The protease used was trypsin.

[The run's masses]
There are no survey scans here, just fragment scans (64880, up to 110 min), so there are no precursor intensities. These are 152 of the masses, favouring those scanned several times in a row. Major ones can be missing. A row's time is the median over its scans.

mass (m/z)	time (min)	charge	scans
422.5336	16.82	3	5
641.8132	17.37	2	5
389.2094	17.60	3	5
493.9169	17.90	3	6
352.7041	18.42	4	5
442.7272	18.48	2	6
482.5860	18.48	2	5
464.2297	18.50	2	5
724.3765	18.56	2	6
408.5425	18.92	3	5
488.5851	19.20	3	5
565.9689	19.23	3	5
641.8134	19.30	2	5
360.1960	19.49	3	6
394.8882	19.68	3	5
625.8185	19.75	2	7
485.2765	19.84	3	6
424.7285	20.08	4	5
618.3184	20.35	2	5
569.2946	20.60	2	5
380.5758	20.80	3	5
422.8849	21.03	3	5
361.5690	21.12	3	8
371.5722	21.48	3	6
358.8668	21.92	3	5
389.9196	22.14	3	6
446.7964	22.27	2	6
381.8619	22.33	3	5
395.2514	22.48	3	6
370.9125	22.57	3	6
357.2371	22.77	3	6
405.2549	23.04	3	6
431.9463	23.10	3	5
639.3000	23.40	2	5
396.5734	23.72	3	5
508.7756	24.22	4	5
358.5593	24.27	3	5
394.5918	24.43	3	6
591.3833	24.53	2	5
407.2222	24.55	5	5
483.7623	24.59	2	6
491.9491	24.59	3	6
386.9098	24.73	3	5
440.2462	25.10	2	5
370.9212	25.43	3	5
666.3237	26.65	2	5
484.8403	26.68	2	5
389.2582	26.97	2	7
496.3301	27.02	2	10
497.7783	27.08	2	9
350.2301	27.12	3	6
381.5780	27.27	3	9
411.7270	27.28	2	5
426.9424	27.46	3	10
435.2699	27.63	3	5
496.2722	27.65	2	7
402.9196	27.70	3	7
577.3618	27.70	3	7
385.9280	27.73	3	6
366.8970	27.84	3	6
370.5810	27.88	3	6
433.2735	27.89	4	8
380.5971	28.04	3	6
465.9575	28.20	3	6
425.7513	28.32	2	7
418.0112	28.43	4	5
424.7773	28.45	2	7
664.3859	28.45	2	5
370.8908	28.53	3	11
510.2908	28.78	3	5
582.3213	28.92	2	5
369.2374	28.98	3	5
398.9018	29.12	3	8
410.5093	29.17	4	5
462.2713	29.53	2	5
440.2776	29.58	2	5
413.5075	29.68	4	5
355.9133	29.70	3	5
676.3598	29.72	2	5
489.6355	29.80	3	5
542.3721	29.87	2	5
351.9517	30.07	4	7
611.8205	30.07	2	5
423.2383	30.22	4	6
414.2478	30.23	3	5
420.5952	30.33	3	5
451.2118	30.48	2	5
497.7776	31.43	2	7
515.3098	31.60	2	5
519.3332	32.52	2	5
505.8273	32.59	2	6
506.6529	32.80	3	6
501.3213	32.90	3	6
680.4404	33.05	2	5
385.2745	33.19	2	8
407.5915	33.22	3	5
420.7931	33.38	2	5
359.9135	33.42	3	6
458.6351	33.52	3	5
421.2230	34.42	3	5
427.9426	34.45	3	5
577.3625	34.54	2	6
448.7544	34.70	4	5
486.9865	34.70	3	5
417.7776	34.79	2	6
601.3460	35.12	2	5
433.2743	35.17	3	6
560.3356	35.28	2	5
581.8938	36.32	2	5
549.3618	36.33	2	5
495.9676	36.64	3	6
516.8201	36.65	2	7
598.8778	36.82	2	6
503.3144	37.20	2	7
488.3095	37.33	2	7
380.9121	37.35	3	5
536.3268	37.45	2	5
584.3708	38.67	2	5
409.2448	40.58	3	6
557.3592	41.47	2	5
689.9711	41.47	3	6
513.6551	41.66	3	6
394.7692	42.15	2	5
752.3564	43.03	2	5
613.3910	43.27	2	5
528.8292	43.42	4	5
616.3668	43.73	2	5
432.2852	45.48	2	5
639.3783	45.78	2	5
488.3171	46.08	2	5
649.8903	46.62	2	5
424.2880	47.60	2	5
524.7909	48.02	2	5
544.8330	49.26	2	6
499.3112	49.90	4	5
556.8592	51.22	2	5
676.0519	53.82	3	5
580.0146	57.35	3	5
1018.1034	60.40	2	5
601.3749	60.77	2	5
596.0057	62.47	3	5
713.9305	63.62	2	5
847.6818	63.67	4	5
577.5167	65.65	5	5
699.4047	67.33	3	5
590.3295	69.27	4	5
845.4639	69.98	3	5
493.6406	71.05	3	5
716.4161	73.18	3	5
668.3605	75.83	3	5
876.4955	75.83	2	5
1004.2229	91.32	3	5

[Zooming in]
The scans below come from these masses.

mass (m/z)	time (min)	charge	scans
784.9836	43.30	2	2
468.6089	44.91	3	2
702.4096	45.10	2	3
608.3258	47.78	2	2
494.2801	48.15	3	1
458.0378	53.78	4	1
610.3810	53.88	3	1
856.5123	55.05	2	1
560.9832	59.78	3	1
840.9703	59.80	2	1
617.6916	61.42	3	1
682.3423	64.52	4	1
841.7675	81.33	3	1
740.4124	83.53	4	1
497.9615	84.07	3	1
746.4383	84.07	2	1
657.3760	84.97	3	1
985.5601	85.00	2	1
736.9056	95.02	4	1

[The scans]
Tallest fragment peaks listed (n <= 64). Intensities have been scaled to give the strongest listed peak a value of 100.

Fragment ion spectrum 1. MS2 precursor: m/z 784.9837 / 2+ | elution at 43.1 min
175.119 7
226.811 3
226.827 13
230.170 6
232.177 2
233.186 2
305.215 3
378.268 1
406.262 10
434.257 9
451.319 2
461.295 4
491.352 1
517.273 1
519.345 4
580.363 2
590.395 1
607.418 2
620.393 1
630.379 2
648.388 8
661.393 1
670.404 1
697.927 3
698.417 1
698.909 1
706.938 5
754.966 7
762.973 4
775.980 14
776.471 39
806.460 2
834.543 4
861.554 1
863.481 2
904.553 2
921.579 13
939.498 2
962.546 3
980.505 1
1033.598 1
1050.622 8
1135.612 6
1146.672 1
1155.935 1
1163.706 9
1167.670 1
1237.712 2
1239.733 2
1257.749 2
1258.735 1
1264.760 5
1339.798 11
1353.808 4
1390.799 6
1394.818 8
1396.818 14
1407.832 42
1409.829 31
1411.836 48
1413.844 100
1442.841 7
Interpreted peaks: 175.119 (y1 +R), 607.418 (y2 +K[TMTpro]), 834.543 (y5 +AGV), 921.579 (y6 +S), 461.295 (y6^2), 1050.622 (y7 +E), 1163.706 (y8 +L), 406.262 (b1 +[TMTpro]-T), 519.345 (b2 +L), 648.388 (b3 +E), 806.460 (b5 +SA), 863.481 (b6 +G), 962.546 (b7 +V), 697.927 (b8^2 +K[TMTpro]), 590.395 (y2-17), 904.553 (y6-17), 1033.598 (y7-17), 1146.672 (y8-17), 630.379 (b3-18), 378.268 (a1), 491.352 (a2), 620.393 (a3), 775.980 (precursor-18^2), 776.471 (precursor-17^2), 305.215 (intact tag)
Best hit: [TMTpro]-TLESAGVK[TMTpro]R
How sure: confident
Other contenders: none in contention

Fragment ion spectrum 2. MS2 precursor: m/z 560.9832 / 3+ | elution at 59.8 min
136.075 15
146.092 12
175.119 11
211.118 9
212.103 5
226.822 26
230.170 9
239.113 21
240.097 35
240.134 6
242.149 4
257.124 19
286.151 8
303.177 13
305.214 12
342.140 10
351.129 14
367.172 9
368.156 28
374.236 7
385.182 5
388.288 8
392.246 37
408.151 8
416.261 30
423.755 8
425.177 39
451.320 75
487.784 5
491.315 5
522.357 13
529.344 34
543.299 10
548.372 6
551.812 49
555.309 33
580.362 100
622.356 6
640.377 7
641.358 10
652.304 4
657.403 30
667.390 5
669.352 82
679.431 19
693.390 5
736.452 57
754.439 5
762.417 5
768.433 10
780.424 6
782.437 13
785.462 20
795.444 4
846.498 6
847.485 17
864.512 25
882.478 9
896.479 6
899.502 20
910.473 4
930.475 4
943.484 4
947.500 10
Interpreted peaks: 175.119 (y1 +R), 303.177 (y2 +Q), 416.261 (y3 +L), 529.344 (y4 +L), 657.403 (y5 +Q), 785.462 (y6 +Q), 899.502 (y7 +N), 392.246 (b1 +[TMTpro]-S), 555.309 (b2 +Y), 669.352 (b3 +N), 782.437 (b4 +L), 896.479 (b5 +N), 286.151 (y2-17), 640.377 (y5-17), 768.433 (y6-17), 882.478 (y7-17), 641.358 (a3), 754.439 (a4), 136.075 (imm(Y)), 305.214 (intact tag)
Best hit: [TMTpro]-SYNLNQQLLQR
How sure: confident
Other contenders: none in contention

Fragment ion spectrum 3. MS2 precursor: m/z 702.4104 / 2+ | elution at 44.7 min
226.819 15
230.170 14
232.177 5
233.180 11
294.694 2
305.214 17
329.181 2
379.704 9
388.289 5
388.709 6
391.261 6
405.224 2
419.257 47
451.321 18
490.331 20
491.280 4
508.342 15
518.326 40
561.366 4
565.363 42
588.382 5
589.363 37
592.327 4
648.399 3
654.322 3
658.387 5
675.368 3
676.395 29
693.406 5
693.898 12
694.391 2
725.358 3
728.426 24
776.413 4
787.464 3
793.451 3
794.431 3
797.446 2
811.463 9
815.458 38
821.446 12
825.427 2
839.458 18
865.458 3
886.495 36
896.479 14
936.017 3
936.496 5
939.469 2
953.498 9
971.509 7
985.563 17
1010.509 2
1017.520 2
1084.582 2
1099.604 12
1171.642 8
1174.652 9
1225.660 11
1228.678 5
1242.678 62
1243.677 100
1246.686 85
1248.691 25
Interpreted peaks: 451.321 (y1 +K[TMTpro]), 508.342 (y2 +G), 565.363 (y3 +G), 728.426 (y4 +Y), 815.458 (y5 +S), 886.495 (y6 +A), 985.563 (y7 +V), 419.257 (b1 +[TMTpro]-N), 518.326 (b2 +V), 589.363 (b3 +A), 676.395 (b4 +S), 839.458 (b5 +Y), 896.479 (b6 +G), 953.498 (b7 +G), 797.446 (y5-18), 658.387 (b4-18), 821.446 (b5-18), 391.261 (a1), 490.331 (a2), 561.366 (a3), 648.399 (a4), 811.463 (a5), 693.406 (precursor-18^2), 693.898 (precursor-17^2), 305.214 (intact tag)
Best hit: [TMTpro]-NVASYGGK[TMTpro]
How sure: confident
Other contenders: none in contention

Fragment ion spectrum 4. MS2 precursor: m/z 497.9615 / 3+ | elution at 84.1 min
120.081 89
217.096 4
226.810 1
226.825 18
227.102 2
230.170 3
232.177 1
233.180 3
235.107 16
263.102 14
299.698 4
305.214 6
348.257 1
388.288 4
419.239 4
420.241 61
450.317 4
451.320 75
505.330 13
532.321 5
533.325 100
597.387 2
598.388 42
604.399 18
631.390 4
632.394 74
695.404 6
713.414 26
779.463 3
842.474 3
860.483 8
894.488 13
Interpreted peaks: 451.320 (y1 +K[TMTpro]), 598.388 (y2 +F), 299.698 (y2^2), 713.414 (y3 +D), 860.483 (y4 +F), 420.241 (b1 +[TMTpro]-D), 533.325 (b2 +L), 632.394 (b3 +V), 779.463 (b4 +F), 894.488 (b5 +D), 695.404 (y3-18), 842.474 (y4-18), 505.330 (a2), 604.399 (a3), 235.107 (internal-FD-28), 263.102 (internal-FD), 120.081 (imm(F)), 305.214 (intact tag)
Best hit: [TMTpro]-DLVFDFK[TMTpro]
How sure: confident
Other contenders: none in contention

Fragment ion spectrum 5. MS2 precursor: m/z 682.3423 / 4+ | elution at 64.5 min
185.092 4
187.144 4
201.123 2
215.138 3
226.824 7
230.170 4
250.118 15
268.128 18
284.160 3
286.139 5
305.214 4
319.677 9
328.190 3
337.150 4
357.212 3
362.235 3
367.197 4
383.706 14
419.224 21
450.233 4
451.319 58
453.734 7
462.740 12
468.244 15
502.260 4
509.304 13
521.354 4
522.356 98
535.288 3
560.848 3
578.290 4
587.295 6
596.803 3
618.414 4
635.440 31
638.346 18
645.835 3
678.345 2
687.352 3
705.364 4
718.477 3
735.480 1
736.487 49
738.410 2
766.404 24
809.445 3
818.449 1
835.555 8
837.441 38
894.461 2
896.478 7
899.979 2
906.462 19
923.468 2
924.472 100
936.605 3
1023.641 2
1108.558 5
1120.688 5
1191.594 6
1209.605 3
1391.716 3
Interpreted peaks: none
Best hit: unassigned
A peptide near this m/z would explain some peaks: [TMTpro]-GFEQASPSTVTLAK[TMTpro] (3+, m/z 682.06): 451.319 (y1), 509.304 (b2), 522.356 (y2), 635.440 (y3), 638.346 (b3), 736.487 (y4), 766.404 (b4), 835.555 (y5), 837.441 (b5), 924.472 (b6), 936.605 (y6), 1023.641 (y7), 1108.558 (b8), 1120.688 (y8), 1209.605 (b9)

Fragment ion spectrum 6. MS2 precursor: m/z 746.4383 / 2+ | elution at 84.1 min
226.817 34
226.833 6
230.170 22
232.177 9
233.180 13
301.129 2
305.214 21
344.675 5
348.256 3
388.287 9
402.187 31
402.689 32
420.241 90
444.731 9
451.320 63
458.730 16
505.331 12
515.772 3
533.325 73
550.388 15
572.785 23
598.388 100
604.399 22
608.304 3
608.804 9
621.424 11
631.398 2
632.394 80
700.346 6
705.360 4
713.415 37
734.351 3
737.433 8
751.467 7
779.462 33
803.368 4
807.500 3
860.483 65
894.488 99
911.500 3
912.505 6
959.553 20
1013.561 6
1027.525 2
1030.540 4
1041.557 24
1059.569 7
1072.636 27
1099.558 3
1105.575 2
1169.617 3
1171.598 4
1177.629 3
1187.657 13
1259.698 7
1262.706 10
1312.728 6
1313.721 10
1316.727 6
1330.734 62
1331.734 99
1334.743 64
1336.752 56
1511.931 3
The same neutral mass as scan 4, in a different charge state and at about the same time. The peaks in common include that scan's b2, b3, b4, b5, y1, y2, y3 and y4.
Interpreted peaks: 451.320 (y1 +K[TMTpro]), 598.388 (y2 +F), 713.415 (y3 +D), 860.483 (y4 +F), 959.553 (y5 +V), 1072.636 (y6 +L), 420.241 (b1 +[TMTpro]-D), 533.325 (b2 +L), 632.394 (b3 +V), 779.462 (b4 +F), 894.488 (b5 +D), 1041.557 (b6 +F), 505.331 (a2), 604.399 (a3), 751.467 (a4), 1013.561 (a6), 737.433 (precursor-18^2), 305.214 (intact tag)
Best hit: [TMTpro]-DLVFDFK[TMTpro]
How sure: confident
Other contenders: none in contention

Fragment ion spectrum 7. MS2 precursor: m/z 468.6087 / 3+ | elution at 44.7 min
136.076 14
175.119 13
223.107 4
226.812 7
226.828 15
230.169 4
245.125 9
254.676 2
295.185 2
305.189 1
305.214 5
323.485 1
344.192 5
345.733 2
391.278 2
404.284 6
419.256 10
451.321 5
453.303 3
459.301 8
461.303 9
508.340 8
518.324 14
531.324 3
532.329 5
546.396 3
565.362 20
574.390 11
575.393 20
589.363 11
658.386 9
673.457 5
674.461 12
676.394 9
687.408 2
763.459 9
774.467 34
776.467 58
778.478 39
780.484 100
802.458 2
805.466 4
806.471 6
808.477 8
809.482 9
Same neutral mass as scan 3, in a different charge state and at about the same time. Recurring here: scan 3's b1, b2, b3, b4, y1, y2 and y3.
Interpreted peaks: 451.321 (y1 +K[TMTpro]), 508.340 (y2 +G), 254.676 (y2^2), 565.362 (y3 +G), 419.256 (b1 +[TMTpro]-N), 518.324 (b2 +V), 589.363 (b3 +A), 676.394 (b4 +S), 658.386 (b4-18), 136.076 (imm(Y)), 305.214 (intact tag)
Best hit: [TMTpro]-NVASYGGK[TMTpro]
How sure: confident
Other contenders: none in contention

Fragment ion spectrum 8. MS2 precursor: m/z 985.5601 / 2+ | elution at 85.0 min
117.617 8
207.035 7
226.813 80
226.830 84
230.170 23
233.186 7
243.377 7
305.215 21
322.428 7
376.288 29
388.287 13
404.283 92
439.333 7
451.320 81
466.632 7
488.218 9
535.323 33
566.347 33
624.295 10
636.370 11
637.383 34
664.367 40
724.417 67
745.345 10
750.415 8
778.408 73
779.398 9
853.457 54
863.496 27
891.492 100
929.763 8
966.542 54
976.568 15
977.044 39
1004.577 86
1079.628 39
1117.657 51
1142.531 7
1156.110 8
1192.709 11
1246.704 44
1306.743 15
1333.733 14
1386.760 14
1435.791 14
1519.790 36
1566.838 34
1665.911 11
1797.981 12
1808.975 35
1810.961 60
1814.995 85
Interpreted peaks: 451.320 (y1 +K[TMTpro]), 566.347 (y2 +D), 637.383 (y3 +A), 724.417 (y4 +S), 853.457 (y5 +E), 966.542 (y6 +L), 1079.628 (y7 +L), 1192.709 (y8 +L), 1306.743 (y9 +N), 1435.791 (y10 +E), 1566.838 (y11 +M), 404.283 (b1 +[TMTpro]-V), 535.323 (b2 +M), 664.367 (b3 +E), 778.408 (b4 +N), 891.492 (b5 +L), 1004.577 (b6 +L), 1117.657 (b7 +L), 1246.704 (b8 +E), 1333.733 (b9 +S), 1519.790 (b11 +AD), 1386.760 (b10-18), 376.288 (a1), 636.370 (a3), 750.415 (a4), 863.496 (a5), 977.044 (precursor-17^2), 488.218 (internal-MENL), 305.215 (intact tag)
Best hit: [TMTpro]-VMENLLLESADK[TMTpro]
How sure: confident
Other contenders: none in contention

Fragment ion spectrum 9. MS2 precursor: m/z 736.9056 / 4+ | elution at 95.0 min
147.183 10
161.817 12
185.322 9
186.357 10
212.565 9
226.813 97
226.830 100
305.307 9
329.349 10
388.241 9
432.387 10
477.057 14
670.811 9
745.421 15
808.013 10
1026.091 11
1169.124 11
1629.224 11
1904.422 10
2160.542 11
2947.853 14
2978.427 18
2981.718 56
Interpreted peaks: none
Best hit: unknown

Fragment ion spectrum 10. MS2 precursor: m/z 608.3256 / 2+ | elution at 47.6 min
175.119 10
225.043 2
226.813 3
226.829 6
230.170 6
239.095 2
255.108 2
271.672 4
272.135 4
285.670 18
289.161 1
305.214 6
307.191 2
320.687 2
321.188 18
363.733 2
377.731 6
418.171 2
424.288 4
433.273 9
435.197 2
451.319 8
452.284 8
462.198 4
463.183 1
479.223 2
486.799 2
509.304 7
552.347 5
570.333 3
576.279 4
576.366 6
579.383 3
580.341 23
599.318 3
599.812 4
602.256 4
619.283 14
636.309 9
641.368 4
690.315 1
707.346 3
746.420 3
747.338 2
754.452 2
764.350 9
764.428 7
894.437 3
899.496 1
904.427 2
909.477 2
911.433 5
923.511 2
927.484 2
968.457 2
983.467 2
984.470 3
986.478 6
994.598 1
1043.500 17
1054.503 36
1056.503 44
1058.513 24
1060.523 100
Interpreted peaks: 175.119 (y1 +R), 289.161 (y2 +N), 636.309 (y5 +PSY), 707.346 (y6 +A), 452.284 (b1 +[TMTpro]-F), 509.304 (b2 +G), 580.341 (b3 +A), 764.428 (b5 +PS), 927.484 (b6 +Y), 272.135 (y2-17), 435.197 (y3-17), 619.283 (y5-17), 690.315 (y6-17), 747.338 (y7-17), 746.420 (b5-18), 909.477 (b6-18), 424.288 (a1), 552.347 (a3), 899.496 (a6), 599.318 (precursor-18^2), 599.812 (precursor-17^2), 462.198 (internal-PSYN), 305.214 (intact tag)
Best hit: [TMTpro]-FGAPSYNR
How sure: confident
Other contenders: none in contention

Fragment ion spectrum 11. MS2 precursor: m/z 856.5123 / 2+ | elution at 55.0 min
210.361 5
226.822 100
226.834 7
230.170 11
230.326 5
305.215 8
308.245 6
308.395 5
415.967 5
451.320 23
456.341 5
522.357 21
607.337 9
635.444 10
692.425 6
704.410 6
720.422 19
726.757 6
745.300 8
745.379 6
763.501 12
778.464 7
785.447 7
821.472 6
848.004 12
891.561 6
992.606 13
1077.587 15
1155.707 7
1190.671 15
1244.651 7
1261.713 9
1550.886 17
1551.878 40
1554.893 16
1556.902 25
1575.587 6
Interpreted peaks: 451.320 (y1 +K[TMTpro]), 522.357 (y2 +A), 635.444 (y3 +L), 763.501 (y4 +Q), 891.561 (y5 +Q), 992.606 (y6 +T), 607.337 (b4), 720.422 (b5 +I), 821.472 (b6 +T), 1077.587 (b8 +QQ), 1190.671 (b9 +L), 1261.713 (b10 +A), 692.425 (a5), 848.004 (precursor-17^2), 305.215 (intact tag)
Best hit: [TMTpro]-GGSTITQQLAK[TMTpro]
How sure: confident
Other contenders: none in contention

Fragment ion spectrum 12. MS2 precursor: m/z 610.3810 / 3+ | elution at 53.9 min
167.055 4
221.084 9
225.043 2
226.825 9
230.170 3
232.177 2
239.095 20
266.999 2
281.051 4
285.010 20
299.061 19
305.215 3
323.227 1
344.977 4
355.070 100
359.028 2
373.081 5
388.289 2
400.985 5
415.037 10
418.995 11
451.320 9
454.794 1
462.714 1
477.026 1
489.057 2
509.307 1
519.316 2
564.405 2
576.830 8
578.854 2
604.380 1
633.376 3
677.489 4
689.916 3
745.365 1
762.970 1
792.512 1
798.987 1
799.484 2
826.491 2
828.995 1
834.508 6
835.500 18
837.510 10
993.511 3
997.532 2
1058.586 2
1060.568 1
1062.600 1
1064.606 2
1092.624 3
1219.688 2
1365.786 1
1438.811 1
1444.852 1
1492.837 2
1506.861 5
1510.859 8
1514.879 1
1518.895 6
Interpreted peaks: 451.320 (y1 +K[TMTpro]), 564.405 (y2 +L), 677.489 (y3 +L), 792.512 (y4 +D), 1092.624 (y7 +GNE), 454.794 (b3^2 +[TMTpro]-K[TMTpro]GN), 519.316 (b4^2 +E), 576.830 (b5^2 +D), 633.376 (b6^2 +L), 689.916 (b7^2 +L), 604.380 (precursor-18^3), 305.215 (intact tag)
Best hit: [TMTpro]-K[TMTpro]GNEDLLK[TMTpro]
How sure: fairly confident
Other contenders: none in contention

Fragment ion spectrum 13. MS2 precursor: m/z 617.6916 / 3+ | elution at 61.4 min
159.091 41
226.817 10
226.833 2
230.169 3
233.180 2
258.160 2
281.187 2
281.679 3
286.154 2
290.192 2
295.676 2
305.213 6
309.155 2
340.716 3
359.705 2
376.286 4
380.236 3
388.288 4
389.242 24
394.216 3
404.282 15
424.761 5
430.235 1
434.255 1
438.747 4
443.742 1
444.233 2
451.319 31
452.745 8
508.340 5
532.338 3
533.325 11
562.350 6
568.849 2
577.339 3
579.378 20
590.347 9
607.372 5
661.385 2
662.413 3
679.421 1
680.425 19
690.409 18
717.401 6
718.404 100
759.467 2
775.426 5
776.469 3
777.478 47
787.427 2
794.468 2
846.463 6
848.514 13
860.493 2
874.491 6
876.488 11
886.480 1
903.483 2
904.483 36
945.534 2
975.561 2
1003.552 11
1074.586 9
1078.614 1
Interpreted peaks: 451.319 (y1 +K[TMTpro]), 579.378 (y2 +Q), 290.192 (y2^2), 680.425 (y3 +T), 340.716 (y3^2), 777.478 (y4 +P), 389.242 (y4^2), 848.514 (y5 +A), 424.761 (y5^2), 404.282 (b1 +[TMTpro]-V), 533.325 (b2 +E), 590.347 (b3 +G), 718.404 (b4 +Q), 904.483 (b5 +W), 1003.552 (b6 +V), 1074.586 (b7 +A), 281.679 (y2-17^2), 662.413 (y3-18), 759.467 (y4-18), 380.236 (y4-18^2), 886.480 (b5-18), 376.286 (a1), 562.350 (a3), 690.409 (a4), 876.488 (a5), 975.561 (a6), 258.160 (internal-WV-28), 286.154 (internal-WV), 159.091 (imm(W)), 305.213 (intact tag)
Best hit: [TMTpro]-VEGQWVAPTQK[TMTpro]
How sure: confident
Other contenders: none in contention

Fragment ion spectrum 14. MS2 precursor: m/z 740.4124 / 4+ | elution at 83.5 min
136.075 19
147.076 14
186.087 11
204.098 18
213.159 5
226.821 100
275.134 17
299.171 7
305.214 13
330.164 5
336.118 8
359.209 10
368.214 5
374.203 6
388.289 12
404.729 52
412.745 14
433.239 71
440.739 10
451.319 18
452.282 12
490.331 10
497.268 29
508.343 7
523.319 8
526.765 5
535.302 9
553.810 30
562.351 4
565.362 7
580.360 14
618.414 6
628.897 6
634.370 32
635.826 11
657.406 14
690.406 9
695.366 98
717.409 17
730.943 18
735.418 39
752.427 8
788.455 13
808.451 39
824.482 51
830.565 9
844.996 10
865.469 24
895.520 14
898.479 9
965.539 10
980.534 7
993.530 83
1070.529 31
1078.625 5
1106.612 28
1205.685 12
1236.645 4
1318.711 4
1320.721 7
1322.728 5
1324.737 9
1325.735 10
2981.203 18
Interpreted peaks: 451.319 (y1 +K[TMTpro]), 580.360 (y2 +E), 824.482 (y4 +PF), 412.745 (y4^2), 628.897 (y5^2 +K[TMTpro]), 657.406 (y6^2 +G), 730.943 (y7^2 +F), 788.455 (y8^2 +D), 844.996 (y9^2 +L), 895.520 (y10^2 +T), 535.302 (b2 +[TMTpro]-TE), 634.370 (b3 +V), 735.418 (b4 +T), 898.479 (b5 +Y), 1070.529 (b7 +GD), 562.351 (y2-18), 717.409 (b4-18), 330.164 (internal-EVT), 336.118 (internal-YGD), 752.427 (internal-DFGK[TMTpro]), 136.075 (imm(Y)), 305.214 (intact tag)
Best hit: [TMTpro]-TEVTYGDVTLDFGK[TMTpro]PFEK[TMTpro]
How sure: confident
Other contenders: none in contention

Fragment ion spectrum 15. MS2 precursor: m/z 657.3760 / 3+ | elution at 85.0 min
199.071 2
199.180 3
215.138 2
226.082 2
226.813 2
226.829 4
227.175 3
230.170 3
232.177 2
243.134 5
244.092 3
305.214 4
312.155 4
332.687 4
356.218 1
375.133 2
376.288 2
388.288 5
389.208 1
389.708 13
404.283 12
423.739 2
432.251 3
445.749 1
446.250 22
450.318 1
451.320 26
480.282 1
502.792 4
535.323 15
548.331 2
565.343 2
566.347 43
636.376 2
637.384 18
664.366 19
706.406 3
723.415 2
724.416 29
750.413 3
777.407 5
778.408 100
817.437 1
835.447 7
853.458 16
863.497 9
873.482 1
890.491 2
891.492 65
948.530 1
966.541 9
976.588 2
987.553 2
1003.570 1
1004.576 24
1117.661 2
The same neutral mass as scan 8, at another charge and at about the same time. Shared peaks include scan 8's b6, b7, y1, y2, y3, y4, y5 and y6.
Interpreted peaks: 451.320 (y1 +K[TMTpro]), 566.347 (y2 +D), 637.384 (y3 +A), 724.416 (y4 +S), 853.458 (y5 +E), 966.541 (y6 +L), 404.283 (b1 +[TMTpro]-V), 535.323 (b2 +M), 664.366 (b3 +E), 778.408 (b4 +N), 891.492 (b5 +L), 1004.576 (b6 +L), 1117.661 (b7 +L), 548.331 (y2-18), 706.406 (y4-18), 835.447 (y5-18), 948.530 (y6-18), 873.482 (b5-18), 987.553 (b6-17), 376.288 (a1), 636.376 (a3), 750.413 (a4), 863.497 (a5), 976.588 (a6), 199.180 (internal-LL-28), 215.138 (internal-LE-28), 226.082 (internal-EN-18), 227.175 (internal-LL), 243.134 (internal-LE), 244.092 (internal-EN), 356.218 (internal-LLE), 375.133 (internal-MEN), 305.214 (intact tag)
Best hit: [TMTpro]-VMENLLLESADK[TMTpro]
How sure: confident
Other contenders: none in contention

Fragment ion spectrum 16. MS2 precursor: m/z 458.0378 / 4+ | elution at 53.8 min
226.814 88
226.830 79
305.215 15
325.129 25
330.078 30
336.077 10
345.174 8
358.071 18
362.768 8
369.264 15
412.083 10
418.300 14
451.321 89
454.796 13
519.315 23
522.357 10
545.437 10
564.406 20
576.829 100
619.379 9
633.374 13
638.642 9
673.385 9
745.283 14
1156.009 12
Same neutral mass as scan 12, at another charge and at about the same time. Recurring here: that scan's b3^2, b4^2, b5^2, b6^2, y1 and y2.
Interpreted peaks: 451.321 (y1 +K[TMTpro]), 564.406 (y2 +L), 369.264 (b1^2 +[TMTpro]-K[TMTpro]), 454.796 (b3^2 +GN), 519.315 (b4^2 +E), 576.829 (b5^2 +D), 633.374 (b6^2 +L), 305.215 (intact tag)
Best hit: [TMTpro]-K[TMTpro]GNEDLLK[TMTpro]
How sure: confident
Other contenders: none in contention

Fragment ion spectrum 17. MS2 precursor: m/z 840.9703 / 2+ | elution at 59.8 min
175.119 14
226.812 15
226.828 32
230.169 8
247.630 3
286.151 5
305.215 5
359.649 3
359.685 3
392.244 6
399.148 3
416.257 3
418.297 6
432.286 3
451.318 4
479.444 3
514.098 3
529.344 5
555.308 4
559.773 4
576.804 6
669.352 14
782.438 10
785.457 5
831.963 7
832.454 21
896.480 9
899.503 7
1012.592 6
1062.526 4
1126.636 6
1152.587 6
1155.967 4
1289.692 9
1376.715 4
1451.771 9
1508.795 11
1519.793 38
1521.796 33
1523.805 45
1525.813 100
The same neutral mass as scan 2, in a different charge state and at about the same time. Shared peaks include that scan's b3, b4, b5, y1, y3, y4, y6 and y7.
Interpreted peaks: 175.119 (y1 +R), 416.257 (y3 +LQ), 529.344 (y4 +L), 785.457 (y6 +QQ), 899.503 (y7 +N), 1012.592 (y8 +L), 1126.636 (y9 +N), 1289.692 (y10 +Y), 392.244 (b1 +[TMTpro]-S), 555.308 (b2 +Y), 669.352 (b3 +N), 782.438 (b4 +L), 896.480 (b5 +N), 1152.587 (b7 +QQ), 286.151 (y2-17), 831.963 (precursor-18^2), 832.454 (precursor-17^2), 305.215 (intact tag)
Best hit: [TMTpro]-SYNLNQQLLQR
How sure: confident
Other contenders: none in contention

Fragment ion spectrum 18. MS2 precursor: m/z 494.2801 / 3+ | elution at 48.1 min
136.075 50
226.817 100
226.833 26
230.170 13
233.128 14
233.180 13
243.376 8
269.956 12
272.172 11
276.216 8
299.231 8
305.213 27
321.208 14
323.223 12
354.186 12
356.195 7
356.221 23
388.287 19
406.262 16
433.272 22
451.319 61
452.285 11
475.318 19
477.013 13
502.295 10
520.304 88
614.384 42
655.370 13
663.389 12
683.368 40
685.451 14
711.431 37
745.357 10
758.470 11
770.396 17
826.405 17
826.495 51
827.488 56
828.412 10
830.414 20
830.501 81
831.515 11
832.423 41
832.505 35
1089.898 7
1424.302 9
Interpreted peaks: 451.319 (y1 +K[TMTpro]), 614.384 (y2 +Y), 711.431 (y3 +P), 356.221 (y3^2), 406.262 (b1 +[TMTpro]-T), 520.304 (b2 +N), 683.368 (b3 +Y), 770.396 (b4 +S), 502.295 (b2-18), 655.370 (a3), 136.075 (imm(Y)), 305.213 (intact tag)
Best hit: [TMTpro]-TNYSPYK[TMTpro]
How sure: confident
Other contenders: none in contention

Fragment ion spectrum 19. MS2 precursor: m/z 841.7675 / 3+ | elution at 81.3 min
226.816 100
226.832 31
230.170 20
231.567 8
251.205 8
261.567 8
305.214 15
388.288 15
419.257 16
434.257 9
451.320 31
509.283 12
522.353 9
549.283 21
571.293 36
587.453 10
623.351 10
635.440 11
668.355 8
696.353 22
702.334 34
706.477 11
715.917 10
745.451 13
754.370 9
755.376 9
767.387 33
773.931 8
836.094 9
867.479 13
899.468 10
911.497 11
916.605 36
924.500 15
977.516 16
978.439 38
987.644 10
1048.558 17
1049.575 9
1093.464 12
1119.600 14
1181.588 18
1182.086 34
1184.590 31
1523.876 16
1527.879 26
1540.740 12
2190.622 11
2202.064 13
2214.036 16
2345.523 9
Interpreted peaks: 571.293 (y5), 702.334 (y6 +M), 978.439 (y8 +FE), 1093.464 (y9 +D), 419.257 (b1 +[TMTpro]-N), 623.351 (b3 +GF), 899.468 (b5 +EF), 715.917 (b7^2 +VK[TMTpro]), 911.497 (b10^2 +DFE), 836.094 (precursor-17^3), 305.214 (intact tag)
Best hit: [TMTpro]-NGFEFVK[TMTpro]DFEMPANNR
How sure: leaning
Other contenders: none in contention

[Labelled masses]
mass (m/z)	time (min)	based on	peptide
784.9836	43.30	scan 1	[TMTpro]-TLESAGVK[TMTpro]R
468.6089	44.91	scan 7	[TMTpro]-NVASYGGK[TMTpro]
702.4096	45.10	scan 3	[TMTpro]-NVASYGGK[TMTpro]
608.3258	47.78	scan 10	[TMTpro]-FGAPSYNR
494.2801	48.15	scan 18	[TMTpro]-TNYSPYK[TMTpro]
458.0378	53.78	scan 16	[TMTpro]-K[TMTpro]GNEDLLK[TMTpro]
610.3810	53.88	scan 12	[TMTpro]-K[TMTpro]GNEDLLK[TMTpro]
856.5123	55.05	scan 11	[TMTpro]-GGSTITQQLAK[TMTpro]
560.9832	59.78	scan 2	[TMTpro]-SYNLNQQLLQR
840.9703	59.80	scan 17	[TMTpro]-SYNLNQQLLQR
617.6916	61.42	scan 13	[TMTpro]-VEGQWVAPTQK[TMTpro]
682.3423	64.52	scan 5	not assigned
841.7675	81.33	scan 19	[TMTpro]-NGFEFVK[TMTpro]DFEMPANNR (uncertain)
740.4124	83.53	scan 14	[TMTpro]-TEVTYGDVTLDFGK[TMTpro]PFEK[TMTpro]
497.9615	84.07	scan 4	[TMTpro]-DLVFDFK[TMTpro]
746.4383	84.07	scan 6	[TMTpro]-DLVFDFK[TMTpro]
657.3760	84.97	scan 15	[TMTpro]-VMENLLLESADK[TMTpro]
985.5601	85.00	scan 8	[TMTpro]-VMENLLLESADK[TMTpro]
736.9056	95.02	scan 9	not assigned